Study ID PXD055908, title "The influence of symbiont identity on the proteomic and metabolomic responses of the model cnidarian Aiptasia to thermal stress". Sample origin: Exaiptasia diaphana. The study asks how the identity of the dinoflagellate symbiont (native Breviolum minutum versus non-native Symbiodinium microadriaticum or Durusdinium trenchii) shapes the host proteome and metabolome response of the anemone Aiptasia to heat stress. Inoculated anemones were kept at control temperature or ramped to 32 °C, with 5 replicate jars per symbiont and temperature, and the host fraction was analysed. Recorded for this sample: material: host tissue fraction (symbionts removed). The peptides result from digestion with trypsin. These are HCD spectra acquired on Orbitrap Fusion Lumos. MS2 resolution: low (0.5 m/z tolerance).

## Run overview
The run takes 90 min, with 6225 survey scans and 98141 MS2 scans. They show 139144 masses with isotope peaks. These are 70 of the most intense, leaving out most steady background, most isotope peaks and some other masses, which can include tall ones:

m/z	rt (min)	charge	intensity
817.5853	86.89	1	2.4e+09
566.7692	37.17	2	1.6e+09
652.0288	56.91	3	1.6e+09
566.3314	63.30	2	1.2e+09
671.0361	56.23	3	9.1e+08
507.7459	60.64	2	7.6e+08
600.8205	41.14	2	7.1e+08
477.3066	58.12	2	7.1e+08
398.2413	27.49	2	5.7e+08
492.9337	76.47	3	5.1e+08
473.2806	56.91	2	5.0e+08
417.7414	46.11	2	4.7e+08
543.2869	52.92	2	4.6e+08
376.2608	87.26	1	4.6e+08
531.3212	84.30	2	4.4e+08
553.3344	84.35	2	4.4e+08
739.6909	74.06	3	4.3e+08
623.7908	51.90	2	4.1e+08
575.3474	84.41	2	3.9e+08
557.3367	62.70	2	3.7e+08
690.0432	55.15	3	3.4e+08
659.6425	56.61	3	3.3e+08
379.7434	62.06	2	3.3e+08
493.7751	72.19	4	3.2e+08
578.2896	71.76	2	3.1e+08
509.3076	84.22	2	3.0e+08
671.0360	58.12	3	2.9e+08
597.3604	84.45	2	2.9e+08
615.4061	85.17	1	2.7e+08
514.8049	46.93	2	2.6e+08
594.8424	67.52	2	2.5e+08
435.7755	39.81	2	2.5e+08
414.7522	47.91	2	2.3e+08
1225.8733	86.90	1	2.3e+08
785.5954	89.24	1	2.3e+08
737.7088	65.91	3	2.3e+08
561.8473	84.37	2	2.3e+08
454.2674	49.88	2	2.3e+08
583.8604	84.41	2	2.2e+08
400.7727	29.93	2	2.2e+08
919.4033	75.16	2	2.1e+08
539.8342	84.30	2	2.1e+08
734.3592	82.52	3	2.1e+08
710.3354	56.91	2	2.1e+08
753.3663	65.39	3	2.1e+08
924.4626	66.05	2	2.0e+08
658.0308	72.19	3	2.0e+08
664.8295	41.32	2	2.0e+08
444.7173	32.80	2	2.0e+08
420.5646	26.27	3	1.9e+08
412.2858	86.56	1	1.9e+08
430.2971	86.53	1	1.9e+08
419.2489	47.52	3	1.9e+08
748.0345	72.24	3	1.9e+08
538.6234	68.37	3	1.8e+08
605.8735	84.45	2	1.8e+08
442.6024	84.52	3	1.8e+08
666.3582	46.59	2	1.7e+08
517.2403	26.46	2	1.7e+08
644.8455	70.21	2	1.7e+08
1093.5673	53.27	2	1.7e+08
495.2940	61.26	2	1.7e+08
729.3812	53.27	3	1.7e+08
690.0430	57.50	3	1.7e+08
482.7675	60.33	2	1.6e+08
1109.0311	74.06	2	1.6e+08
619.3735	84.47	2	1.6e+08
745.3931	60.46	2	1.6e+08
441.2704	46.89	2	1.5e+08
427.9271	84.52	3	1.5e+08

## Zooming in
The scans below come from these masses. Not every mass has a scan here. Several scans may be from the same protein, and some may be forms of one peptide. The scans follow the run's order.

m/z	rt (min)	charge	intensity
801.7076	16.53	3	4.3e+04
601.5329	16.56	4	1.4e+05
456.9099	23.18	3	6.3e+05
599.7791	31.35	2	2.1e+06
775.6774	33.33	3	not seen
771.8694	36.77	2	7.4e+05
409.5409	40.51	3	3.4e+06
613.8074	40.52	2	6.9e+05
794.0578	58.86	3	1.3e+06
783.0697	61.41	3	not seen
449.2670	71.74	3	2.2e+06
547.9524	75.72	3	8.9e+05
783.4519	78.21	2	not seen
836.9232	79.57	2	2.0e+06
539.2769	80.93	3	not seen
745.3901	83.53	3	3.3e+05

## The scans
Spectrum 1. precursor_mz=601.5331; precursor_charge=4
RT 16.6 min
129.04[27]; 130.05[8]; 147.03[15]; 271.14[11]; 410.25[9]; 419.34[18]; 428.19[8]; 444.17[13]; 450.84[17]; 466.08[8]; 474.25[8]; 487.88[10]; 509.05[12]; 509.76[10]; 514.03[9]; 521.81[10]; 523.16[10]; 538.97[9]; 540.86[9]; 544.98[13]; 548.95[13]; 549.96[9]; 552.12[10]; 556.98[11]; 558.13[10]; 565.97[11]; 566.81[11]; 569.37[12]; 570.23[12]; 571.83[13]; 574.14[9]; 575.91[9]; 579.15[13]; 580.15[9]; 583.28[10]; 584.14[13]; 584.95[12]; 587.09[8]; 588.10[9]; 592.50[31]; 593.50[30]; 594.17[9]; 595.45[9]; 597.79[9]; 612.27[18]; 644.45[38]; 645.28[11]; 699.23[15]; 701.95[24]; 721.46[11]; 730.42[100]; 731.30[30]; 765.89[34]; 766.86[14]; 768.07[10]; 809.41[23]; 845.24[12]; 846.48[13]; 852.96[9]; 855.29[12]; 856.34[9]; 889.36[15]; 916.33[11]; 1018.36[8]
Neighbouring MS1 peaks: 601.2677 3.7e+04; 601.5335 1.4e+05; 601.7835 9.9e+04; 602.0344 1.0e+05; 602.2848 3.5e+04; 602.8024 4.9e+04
Marked peaks: y16(2+) at 730.42 | y14(2+) at 644.45 | y17(2+) at 765.89 | y1-H2O at 129.04 | y15(2+) at 701.95 | y18(2+) at 809.41 | b6 at 612.27 | y1 at 147.03 | b7 at 699.23 | b4 at 444.17 | b9-H2O at 855.29 | y10 or a10 at 916.33 | b5(2+) at 271.14 | b5-H2O or y11(2+) at 523.16 | b6-H2O at 594.17 | y19(2+) at 852.96 | b13(2+) or y12(2+) at 587.09 | y5 at 474.25
Leading candidate: KEDAPASSSAGDGGQEGGKEAGNGVK
Est. probability: 98%
Could also be: none found
Protein: Arginine kinase (A0A913X8W0)

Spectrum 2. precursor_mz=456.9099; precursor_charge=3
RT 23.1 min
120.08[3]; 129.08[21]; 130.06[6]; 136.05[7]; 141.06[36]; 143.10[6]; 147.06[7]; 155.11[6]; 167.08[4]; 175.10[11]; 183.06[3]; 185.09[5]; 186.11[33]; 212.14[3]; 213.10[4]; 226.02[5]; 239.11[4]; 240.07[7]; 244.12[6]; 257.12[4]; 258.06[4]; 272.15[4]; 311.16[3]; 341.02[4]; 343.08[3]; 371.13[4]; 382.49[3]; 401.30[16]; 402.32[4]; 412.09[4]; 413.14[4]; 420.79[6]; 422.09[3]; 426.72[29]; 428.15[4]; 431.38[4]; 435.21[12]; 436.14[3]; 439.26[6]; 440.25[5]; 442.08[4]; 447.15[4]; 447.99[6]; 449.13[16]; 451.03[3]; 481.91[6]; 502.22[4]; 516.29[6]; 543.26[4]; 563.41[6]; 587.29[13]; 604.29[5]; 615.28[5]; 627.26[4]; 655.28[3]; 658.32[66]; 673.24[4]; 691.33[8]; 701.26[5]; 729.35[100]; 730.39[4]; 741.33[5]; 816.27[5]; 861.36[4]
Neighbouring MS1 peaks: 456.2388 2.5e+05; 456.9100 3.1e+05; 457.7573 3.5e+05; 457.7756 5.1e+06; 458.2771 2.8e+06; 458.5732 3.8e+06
Marked peaks: b8(2+) at 426.72 | y5-NH3 at 587.29 | y1 at 175.10 | y6 at 691.33 | imm. Y at 136.05 | b2 at 244.12 | y10(2+) at 563.41 | y5 at 604.29 | y8(2+) at 431.38 | y8 at 861.36
Leading candidate: DKYTGLSSDKVR
Est. probability: 99%
Could also be: none found
Protein: ENTH domain-containing protein (A0A913Y584)

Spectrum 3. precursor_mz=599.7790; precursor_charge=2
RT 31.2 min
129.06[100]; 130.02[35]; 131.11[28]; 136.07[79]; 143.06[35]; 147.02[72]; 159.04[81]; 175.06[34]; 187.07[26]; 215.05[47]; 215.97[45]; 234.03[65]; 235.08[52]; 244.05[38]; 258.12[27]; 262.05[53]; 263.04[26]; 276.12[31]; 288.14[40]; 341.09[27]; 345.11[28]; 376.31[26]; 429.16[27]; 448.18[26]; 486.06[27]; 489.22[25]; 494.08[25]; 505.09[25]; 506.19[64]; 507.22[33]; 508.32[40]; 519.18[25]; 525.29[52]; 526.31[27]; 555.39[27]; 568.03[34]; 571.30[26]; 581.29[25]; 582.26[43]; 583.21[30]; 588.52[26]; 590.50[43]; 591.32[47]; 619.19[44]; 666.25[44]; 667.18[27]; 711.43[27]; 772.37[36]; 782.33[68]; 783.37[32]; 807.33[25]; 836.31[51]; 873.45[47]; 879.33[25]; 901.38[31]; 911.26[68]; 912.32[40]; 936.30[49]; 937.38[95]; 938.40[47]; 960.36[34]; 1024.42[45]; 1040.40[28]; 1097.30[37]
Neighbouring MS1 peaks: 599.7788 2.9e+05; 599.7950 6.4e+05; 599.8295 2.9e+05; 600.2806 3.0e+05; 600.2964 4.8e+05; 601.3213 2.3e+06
Marked peaks: y1-H2O at 129.06 | b2 at 159.04 | imm. Y at 136.07 | y1 at 147.02 | y6 at 782.33 | y7 at 911.26 | y4 at 506.19 | y5 at 619.19 | p-H2O(2+) at 590.50 | b3 at 288.14 | y7 M+1 at 912.32 | y9 at 1097.30 | y6 M+1 at 783.37 | y2 at 276.12 | y8 at 1040.40 | y2-H2O at 258.12 | y4-NH3 at 489.22
Leading candidate: TGEEYITEEK
Est. probability: 99%
Could also be: none found
Protein: Uncharacterized protein (A0A913YLN5)

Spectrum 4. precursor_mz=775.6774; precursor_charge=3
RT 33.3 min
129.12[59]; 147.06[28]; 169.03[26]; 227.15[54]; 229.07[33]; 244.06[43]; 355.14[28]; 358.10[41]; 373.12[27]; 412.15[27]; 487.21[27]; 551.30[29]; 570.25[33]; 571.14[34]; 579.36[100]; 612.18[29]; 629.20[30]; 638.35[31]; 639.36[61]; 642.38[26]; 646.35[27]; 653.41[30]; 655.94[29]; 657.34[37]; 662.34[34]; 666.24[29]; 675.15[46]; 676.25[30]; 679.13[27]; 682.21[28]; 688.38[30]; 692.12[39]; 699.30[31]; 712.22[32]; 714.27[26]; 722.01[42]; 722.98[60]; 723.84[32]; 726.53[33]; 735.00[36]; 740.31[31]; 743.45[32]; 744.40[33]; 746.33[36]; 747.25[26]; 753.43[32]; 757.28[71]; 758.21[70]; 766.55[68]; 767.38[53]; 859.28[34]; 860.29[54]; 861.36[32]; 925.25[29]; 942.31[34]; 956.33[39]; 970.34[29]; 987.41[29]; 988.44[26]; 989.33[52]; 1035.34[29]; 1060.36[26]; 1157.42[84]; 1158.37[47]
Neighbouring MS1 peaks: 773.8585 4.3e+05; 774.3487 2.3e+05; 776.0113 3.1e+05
Marked peaks: y11(2+) at 579.36 | y11 at 1157.42 | y14(2+) at 757.28 | y8 at 860.29 | y9 at 989.33 | y11 M+1 at 1158.37 | y6 at 675.15 | y2 at 244.06 | y13(2+) at 692.12 | y7 at 746.33 | b9 at 942.31 | y8 M+1 at 861.36 | b7 at 699.30 | b9-NH3 at 925.25 | b6 at 612.18 | y1 at 147.06 | b7-NH3 at 682.21 | y3-NH3 at 355.14 | b3 at 373.12 | y4 at 487.21 | y10 at 1060.36
Leading candidate: QDEPAASNEPEPAENASTDQPK
Est. probability: 99%
Could also be: none found
Protein: Arginine kinase (A0A913X8W0)

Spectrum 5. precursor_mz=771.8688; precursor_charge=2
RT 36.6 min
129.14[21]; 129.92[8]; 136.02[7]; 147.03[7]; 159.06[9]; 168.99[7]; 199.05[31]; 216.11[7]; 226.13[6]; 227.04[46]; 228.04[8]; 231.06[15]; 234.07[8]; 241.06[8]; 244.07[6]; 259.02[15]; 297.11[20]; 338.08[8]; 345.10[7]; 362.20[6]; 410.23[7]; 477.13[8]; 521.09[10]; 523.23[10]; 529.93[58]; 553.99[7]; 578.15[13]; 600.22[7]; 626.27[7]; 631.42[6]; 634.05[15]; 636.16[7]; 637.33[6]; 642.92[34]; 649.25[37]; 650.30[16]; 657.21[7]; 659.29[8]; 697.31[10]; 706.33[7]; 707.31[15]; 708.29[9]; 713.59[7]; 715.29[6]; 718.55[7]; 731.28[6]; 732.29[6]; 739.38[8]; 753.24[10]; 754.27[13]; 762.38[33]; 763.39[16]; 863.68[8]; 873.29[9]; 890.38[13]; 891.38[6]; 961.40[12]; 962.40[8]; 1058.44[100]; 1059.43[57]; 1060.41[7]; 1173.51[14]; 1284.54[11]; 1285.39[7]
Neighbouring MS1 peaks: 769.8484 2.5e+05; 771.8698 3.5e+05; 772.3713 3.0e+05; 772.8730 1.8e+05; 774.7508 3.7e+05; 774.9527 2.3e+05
Marked peaks: y10 at 1058.44 | y10(2+) at 529.93 | y10 M+1 at 1059.43 | y6 at 649.25 | y12(2+) at 642.92 | y7 at 762.38 | y7 M+1 at 763.39 | y6 M+1 at 650.30 | a2 at 231.06 | y13(2+) at 707.31 | b2 at 259.02 | y5 at 578.15 | y8 at 890.38 | y9 at 961.40 | y12 at 1284.54 | a7 at 753.24 | y8-NH3 at 873.29 | b3-H2O at 338.08 | y2 at 234.07 | b2-H2O at 241.06 | y4 at 477.13 | y9 M+1 at 962.40 | y1 at 147.03 | y3-NH3 at 345.10 | b6-NH3 at 636.16 | y12 M+1 at 1285.39 | y2-H2O at 216.11 | y8 M+1 at 891.38 | y3 at 362.20
Leading candidate: EEPEPAQIATDQSK
Est. probability: 99%
Could also be: none found
Protein: Arginine kinase (A0A913X8W0)

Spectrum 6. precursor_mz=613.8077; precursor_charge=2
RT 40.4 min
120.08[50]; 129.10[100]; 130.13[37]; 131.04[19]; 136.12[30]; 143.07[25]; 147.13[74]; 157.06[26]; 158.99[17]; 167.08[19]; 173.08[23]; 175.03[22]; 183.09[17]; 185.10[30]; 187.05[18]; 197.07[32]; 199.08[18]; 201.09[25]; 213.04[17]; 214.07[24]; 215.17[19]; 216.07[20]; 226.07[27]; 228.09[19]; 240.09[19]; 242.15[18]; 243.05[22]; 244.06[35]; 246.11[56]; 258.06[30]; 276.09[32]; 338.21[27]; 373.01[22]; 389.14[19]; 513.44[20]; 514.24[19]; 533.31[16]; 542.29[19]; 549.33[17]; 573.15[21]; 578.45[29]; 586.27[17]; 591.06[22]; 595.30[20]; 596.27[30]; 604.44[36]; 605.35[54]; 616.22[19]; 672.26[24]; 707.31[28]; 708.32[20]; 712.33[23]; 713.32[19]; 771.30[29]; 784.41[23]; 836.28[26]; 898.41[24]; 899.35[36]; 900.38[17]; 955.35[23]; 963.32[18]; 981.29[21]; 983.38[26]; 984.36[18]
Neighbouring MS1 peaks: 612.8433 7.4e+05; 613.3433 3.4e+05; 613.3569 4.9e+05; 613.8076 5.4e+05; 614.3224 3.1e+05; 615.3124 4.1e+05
Marked peaks: y1-H2O at 129.10 | y1 at 147.13 | y2 at 246.11 | imm. F at 120.08 | p-H2O(2+) at 604.44 | b2 at 244.06 | y6 at 707.31 | b2-H2O at 226.07 | y8 at 983.38 | y7 at 836.28 | b5 at 591.06 | b3-H2O at 373.01 | b5-H2O at 573.15 | b8 at 981.29 | a2 at 216.07 | y2-H2O at 228.09 | y8 M+1 at 984.36 | b8-H2O at 963.32 | y9(2+) at 549.33
Leading candidate: ENFEAFKDVK
Est. probability: 99%
Could also be: none found
Protein: Arginine kinase (A0A913X8W0)

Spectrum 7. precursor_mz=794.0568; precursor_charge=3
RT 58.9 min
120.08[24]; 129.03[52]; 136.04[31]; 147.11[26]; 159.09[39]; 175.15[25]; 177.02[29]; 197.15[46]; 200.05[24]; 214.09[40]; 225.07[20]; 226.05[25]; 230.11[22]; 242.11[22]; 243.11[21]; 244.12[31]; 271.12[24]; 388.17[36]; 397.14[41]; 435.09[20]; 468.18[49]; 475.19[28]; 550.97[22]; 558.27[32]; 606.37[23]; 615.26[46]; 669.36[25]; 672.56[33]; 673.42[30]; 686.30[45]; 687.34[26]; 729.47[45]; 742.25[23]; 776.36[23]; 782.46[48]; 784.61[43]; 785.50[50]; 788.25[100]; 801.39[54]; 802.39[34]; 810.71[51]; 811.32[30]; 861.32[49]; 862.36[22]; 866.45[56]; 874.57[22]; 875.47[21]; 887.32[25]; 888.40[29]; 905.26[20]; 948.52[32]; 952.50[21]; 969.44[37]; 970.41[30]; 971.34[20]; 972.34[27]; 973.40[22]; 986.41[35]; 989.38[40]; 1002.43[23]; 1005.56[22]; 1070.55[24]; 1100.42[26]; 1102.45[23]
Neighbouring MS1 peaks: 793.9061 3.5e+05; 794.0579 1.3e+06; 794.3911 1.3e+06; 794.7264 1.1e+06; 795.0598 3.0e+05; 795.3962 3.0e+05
Marked peaks: p-H2O(3+) at 788.25 | y7 at 801.39 | y14(2+) at 810.71 | b4-NH3 at 468.18 | y11(2+) at 615.26 | y6 at 686.30 | y13(2+) at 729.47 | a2 at 214.09 | y3 at 388.17 | y9 at 986.41 | y7 M+1 at 802.39 | y5 at 558.27 | y16(2+) at 948.52 | imm. Y at 136.04 | y6 M+1 at 687.34 | y10 at 1100.42 | y6-NH3 at 669.36 | y1 at 175.15 | imm. F at 120.08 | y11-H2O(2+) at 606.37 | b6-H2O at 742.25 | b2 at 242.11 | y10(2+) at 550.97 | y17(2+) at 1005.56 | b2-NH3 at 225.07
Leading candidate: QLENFQYIDENGKDQGINVR
Est. probability: 99%
Could also be: none found
Protein: ENTH domain-containing protein (A0A913Y584)

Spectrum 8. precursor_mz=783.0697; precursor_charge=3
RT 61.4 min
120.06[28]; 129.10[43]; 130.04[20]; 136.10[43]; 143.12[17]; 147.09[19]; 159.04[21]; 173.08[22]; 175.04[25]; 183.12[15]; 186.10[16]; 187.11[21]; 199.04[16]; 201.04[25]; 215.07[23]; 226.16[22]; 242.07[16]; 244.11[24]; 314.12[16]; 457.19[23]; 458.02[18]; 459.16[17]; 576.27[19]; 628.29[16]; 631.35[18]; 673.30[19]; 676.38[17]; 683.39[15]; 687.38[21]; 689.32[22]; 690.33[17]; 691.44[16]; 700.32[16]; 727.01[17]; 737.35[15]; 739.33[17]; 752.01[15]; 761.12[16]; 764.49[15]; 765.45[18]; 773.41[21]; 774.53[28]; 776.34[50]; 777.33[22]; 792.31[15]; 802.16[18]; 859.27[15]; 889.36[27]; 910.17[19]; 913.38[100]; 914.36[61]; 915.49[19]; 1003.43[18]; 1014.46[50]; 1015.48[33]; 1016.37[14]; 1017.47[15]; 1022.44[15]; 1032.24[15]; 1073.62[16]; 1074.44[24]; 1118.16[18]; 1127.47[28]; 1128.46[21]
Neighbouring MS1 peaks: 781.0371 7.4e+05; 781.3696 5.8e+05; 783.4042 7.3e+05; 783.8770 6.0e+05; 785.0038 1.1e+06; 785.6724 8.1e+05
Marked peaks: y8 at 913.38 | y8 M+1 at 914.36 | y9 at 1014.46 | imm. Y at 136.10 | y9 M+1 at 1015.48 | y10 at 1127.47 | y1 at 175.04 | b2 at 201.04 | y20(2+) at 1074.44 | y8(2+) at 457.19 | a2 at 173.08 | y6 at 687.38 | y10 M+1 at 1128.46
Leading candidate: LSSGGDNLGQQYLTPEEVVGKR
Est. probability: 90%
Could also be: none found
Protein: Uridine 5'-monophosphate synthase (A0A913WXL1)

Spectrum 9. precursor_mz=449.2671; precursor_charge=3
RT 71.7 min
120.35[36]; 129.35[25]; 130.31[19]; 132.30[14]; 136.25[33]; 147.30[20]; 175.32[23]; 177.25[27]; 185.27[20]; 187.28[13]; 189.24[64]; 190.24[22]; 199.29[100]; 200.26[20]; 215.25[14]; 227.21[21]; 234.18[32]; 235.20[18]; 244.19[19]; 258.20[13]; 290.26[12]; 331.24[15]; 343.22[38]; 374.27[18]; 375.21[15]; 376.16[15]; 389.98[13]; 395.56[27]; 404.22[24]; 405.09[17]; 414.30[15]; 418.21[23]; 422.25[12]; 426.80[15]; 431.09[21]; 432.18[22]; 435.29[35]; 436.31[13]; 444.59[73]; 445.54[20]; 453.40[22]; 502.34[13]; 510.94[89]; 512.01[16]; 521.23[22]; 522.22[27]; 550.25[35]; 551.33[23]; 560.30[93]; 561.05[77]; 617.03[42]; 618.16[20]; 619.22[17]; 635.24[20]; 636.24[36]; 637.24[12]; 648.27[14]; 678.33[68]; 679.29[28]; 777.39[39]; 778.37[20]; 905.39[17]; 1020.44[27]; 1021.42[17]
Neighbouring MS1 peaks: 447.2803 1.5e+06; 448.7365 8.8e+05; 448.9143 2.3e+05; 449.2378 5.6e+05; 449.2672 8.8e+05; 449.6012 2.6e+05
Marked peaks: y9(2+) at 560.30 | y8(2+) at 510.94 | y5 at 678.33 | y10(2+) at 617.03 | y6 at 777.39 | y4 at 550.25 | y3 at 435.29 | y5 M+1 at 679.29 | y8 at 1020.44 | y3-NH3 at 418.21 | y7(2+) at 453.40 | b2 at 227.21 | y6 M+1 at 778.37 | y7 at 905.39 | y8 M+1 at 1021.42 | y3 M+1 at 436.31
Leading candidate: LIVDQVKDFLR
Est. probability: 99%
Could also be: none found
Protein: Uncharacterized protein (A0A913YLN5)

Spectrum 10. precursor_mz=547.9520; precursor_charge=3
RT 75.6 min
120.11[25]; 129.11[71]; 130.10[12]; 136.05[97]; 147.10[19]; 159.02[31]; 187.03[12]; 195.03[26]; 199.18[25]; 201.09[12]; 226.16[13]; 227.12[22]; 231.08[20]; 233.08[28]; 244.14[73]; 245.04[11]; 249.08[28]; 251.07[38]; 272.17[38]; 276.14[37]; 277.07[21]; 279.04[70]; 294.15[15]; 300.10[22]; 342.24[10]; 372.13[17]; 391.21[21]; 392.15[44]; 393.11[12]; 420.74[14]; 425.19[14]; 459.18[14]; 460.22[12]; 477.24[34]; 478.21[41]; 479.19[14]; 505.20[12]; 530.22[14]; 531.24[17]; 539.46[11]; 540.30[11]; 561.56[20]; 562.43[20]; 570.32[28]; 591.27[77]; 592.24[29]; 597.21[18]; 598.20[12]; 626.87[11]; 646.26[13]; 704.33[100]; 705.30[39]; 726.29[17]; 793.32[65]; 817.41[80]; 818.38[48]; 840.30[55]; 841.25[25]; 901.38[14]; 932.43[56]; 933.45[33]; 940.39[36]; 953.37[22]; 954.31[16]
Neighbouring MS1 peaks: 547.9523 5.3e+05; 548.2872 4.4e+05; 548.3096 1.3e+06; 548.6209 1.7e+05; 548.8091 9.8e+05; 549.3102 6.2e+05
Marked peaks: y7 at 840.30 | y8(2+) at 477.24 | imm. W at 159.02 | y9(2+) at 570.32 | a2 at 249.08 | y7 M+1 at 841.25 | imm. F at 120.11 | y8 at 953.37 | y5 at 597.21 | y6 at 726.29 | b3-H2O at 372.13 | y8 M+1 at 954.31 | y3 at 425.19 | y7(2+) at 420.74 | y12(3+) at 505.20 | y4 at 540.30 | y10(2+) at 626.87
Leading candidate: EFLLWINEGDHLR
Est. probability: 99%
Could also be: none found
Protein: Arginine kinase (A0A913X8W0)

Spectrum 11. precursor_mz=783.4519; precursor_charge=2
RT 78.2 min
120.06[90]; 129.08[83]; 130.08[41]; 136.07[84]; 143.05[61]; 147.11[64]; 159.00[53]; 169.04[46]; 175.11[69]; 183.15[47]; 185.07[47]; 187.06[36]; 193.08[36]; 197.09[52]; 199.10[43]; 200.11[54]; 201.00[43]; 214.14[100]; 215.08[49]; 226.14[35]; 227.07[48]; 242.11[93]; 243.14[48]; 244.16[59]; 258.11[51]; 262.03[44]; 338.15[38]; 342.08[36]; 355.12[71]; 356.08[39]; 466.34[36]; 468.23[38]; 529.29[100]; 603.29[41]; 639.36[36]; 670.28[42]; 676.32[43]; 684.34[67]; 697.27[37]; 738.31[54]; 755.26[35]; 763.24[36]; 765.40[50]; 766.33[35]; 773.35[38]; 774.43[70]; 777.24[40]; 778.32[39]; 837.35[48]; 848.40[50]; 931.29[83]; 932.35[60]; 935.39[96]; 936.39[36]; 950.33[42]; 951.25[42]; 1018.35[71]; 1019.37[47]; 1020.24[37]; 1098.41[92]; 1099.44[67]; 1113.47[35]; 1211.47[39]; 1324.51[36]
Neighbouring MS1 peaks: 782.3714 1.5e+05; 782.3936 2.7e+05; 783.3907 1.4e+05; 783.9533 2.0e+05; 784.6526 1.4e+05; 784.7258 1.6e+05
Marked peaks: a2 at 214.14 | y5 at 529.29 | y9 at 935.39 | b2 at 242.11 | y10 at 1098.41 | imm. F at 120.06 | imm. Y at 136.07 | b3 at 355.12 | p-H2O(2+) at 774.43 | y10 M+1 at 1099.44 | y1 at 147.11 | y8 at 848.40 | y6 at 676.32 | y7 at 777.24 | y11 at 1211.47 | b3-NH3 at 338.15 | b4 at 468.23 | y9 M+1 at 936.39
Leading candidate: QILLYSATFPVSVK
Est. probability: 95%
Could also be: none found
Protein: RNA helicase (A0A913X5H2)

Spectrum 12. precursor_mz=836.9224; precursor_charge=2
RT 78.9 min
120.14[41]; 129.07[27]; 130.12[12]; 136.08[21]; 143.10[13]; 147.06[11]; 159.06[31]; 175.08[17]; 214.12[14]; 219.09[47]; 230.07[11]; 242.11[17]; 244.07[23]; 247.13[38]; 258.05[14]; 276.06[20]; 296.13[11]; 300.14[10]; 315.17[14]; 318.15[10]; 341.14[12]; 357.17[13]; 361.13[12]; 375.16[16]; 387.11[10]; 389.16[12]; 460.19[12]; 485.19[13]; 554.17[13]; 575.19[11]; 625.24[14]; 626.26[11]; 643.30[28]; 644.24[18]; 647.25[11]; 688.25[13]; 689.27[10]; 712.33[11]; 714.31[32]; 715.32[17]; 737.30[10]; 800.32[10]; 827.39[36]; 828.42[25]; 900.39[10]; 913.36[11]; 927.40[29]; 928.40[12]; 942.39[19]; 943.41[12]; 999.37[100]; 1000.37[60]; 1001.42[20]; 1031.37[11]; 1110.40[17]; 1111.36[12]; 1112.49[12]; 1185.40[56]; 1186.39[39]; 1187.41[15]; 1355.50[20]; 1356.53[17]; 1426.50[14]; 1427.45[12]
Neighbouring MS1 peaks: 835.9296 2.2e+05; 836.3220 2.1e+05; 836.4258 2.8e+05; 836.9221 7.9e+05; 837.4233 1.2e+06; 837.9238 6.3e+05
Marked peaks: y9 at 999.37 | y9 M+1 at 1000.37 | y10 at 1185.40 | a2 at 219.09 | imm. F at 120.14 | y10 M+1 at 1186.39 | b2 at 247.13 | y7 at 827.39 | y6 at 714.31 | y5 at 643.30 | y7 M+1 at 828.42 | imm. Y at 136.08 | y12 at 1355.50 | y8 at 942.39 | y1 at 175.08 | y12 M+1 at 1356.53 | y6 M+1 at 715.32 | b4 at 375.16 | y13 at 1426.50 | y5-H2O at 625.24 | b4-H2O at 357.17 | y3 at 485.19 | y8 M+1 at 943.41 | y13 M+1 at 1427.45 | a5 at 460.19 | b3 at 318.15 | b3-H2O at 300.14
Leading candidate: VFAGLE[+57.0215]GDLAGTFYR
Est. probability: 90%
Could also be: none found
Protein: Arginine kinase (A0A913X8W0)

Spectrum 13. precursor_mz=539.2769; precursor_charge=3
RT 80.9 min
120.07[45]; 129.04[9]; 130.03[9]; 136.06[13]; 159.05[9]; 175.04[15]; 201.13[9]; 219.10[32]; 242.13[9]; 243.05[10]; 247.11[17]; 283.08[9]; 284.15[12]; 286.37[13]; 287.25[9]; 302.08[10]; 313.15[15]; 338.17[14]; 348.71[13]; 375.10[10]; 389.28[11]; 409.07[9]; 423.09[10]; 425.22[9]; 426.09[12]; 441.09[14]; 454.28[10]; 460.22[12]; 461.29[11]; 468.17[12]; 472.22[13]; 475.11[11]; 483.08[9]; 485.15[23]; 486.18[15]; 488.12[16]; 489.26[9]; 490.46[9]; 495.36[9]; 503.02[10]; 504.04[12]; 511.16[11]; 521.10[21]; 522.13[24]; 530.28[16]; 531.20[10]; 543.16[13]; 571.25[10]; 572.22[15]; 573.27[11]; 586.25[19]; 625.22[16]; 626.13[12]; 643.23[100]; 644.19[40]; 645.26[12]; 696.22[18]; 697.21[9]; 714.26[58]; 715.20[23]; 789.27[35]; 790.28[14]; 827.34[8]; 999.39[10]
Against scan 12, this peptide measures about 57.02 Da lighter. Recurring here: that scan's b2, b4, y1, y3, y5, y6, y7 and y9.
Marked peaks: y5 at 643.23 | y6 at 714.26 | imm. F at 120.07 | y5 M+1 at 644.19 | b8 at 789.27 | a2 at 219.10 | y3 at 485.15 | y6 M+1 at 715.20 | y4 at 586.25 | y6-H2O at 696.22 | b2 at 247.11 | y5-H2O at 625.22 | b5 at 488.12 | y1 at 175.04 | y2 at 338.17 | b8 M+1 at 790.28 | imm. Y at 136.06 | y3-NH3 at 468.17 | a5 at 460.22 | y3(2+) at 243.05 | b4 at 375.10 | y9 at 999.39 | y7 at 827.34
Leading candidate: VFAGLEGDLAGTFYR
Est. probability: 99%
Could also be: none found
Protein: Arginine kinase (A0A913X8W0)

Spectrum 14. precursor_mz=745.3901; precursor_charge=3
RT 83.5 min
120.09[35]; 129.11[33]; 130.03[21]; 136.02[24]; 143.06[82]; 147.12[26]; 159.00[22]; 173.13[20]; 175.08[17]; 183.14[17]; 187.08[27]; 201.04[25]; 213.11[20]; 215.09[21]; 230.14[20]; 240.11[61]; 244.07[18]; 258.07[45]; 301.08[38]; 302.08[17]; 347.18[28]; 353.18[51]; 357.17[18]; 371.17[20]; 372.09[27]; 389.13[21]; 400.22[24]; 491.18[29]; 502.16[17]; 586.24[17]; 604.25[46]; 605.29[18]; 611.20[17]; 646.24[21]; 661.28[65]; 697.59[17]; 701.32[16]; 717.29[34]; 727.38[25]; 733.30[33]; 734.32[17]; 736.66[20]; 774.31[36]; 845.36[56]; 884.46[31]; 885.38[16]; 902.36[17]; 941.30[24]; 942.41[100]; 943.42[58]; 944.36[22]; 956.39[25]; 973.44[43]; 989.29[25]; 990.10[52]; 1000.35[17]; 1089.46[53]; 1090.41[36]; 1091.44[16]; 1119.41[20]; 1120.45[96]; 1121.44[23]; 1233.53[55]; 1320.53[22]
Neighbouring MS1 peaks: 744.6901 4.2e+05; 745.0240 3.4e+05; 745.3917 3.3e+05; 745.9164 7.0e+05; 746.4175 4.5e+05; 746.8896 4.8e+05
Marked peaks: nothing assigned
Leading candidate: unknown

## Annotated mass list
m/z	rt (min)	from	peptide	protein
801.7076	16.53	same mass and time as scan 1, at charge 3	KEDAPASSSAGDGGQEGGKEAGNGVK	Arginine kinase (A0A913X8W0)
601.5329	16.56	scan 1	KEDAPASSSAGDGGQEGGKEAGNGVK	Arginine kinase (A0A913X8W0)
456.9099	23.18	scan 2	DKYTGLSSDKVR	ENTH domain-containing protein (A0A913Y584)
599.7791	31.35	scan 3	TGEEYITEEK	Uncharacterized protein (A0A913YLN5)
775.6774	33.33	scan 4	QDEPAASNEPEPAENASTDQPK	Arginine kinase (A0A913X8W0)
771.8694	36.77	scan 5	EEPEPAQIATDQSK	Arginine kinase (A0A913X8W0)
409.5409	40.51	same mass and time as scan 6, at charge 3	ENFEAFKDVK	Arginine kinase (A0A913X8W0)
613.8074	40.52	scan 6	ENFEAFKDVK	Arginine kinase (A0A913X8W0)
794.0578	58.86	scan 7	QLENFQYIDENGKDQGINVR	ENTH domain-containing protein (A0A913Y584)
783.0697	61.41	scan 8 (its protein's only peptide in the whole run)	LSSGGDNLGQQYLTPEEVVGKR	Uridine 5'-monophosphate synthase (A0A913WXL1) (rests on one peptide)
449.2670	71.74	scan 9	LIVDQVKDFLR	Uncharacterized protein (A0A913YLN5)
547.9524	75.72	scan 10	EFLLWINEGDHLR	Arginine kinase (A0A913X8W0)
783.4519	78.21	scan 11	QILLYSATFPVSVK	RNA helicase (A0A913X5H2)
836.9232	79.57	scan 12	VFAGLE[+57.0215]GDLAGTFYR	Arginine kinase (A0A913X8W0)
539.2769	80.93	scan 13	VFAGLEGDLAGTFYR	Arginine kinase (A0A913X8W0)
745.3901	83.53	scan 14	unlabelled	-

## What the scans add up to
- Scans 1, 4, 5, 6, 10, 12 and 13: 6 peptides of Arginine kinase (A0A913X8W0). These scans cover residues 46-55, 170-184, 232-244, 411-446 and 488-513 of its 520 residues.
- Scans 2 and 7: 2 peptides of ENTH domain-containing protein (A0A913Y584). These scans cover residues 107-126 and 154-165 of its 658 residues.
- Scans 3 and 9: 2 peptides of Uncharacterized protein (A0A913YLN5). These scans cover residues 281-290 and 316-326 of its 419 residues.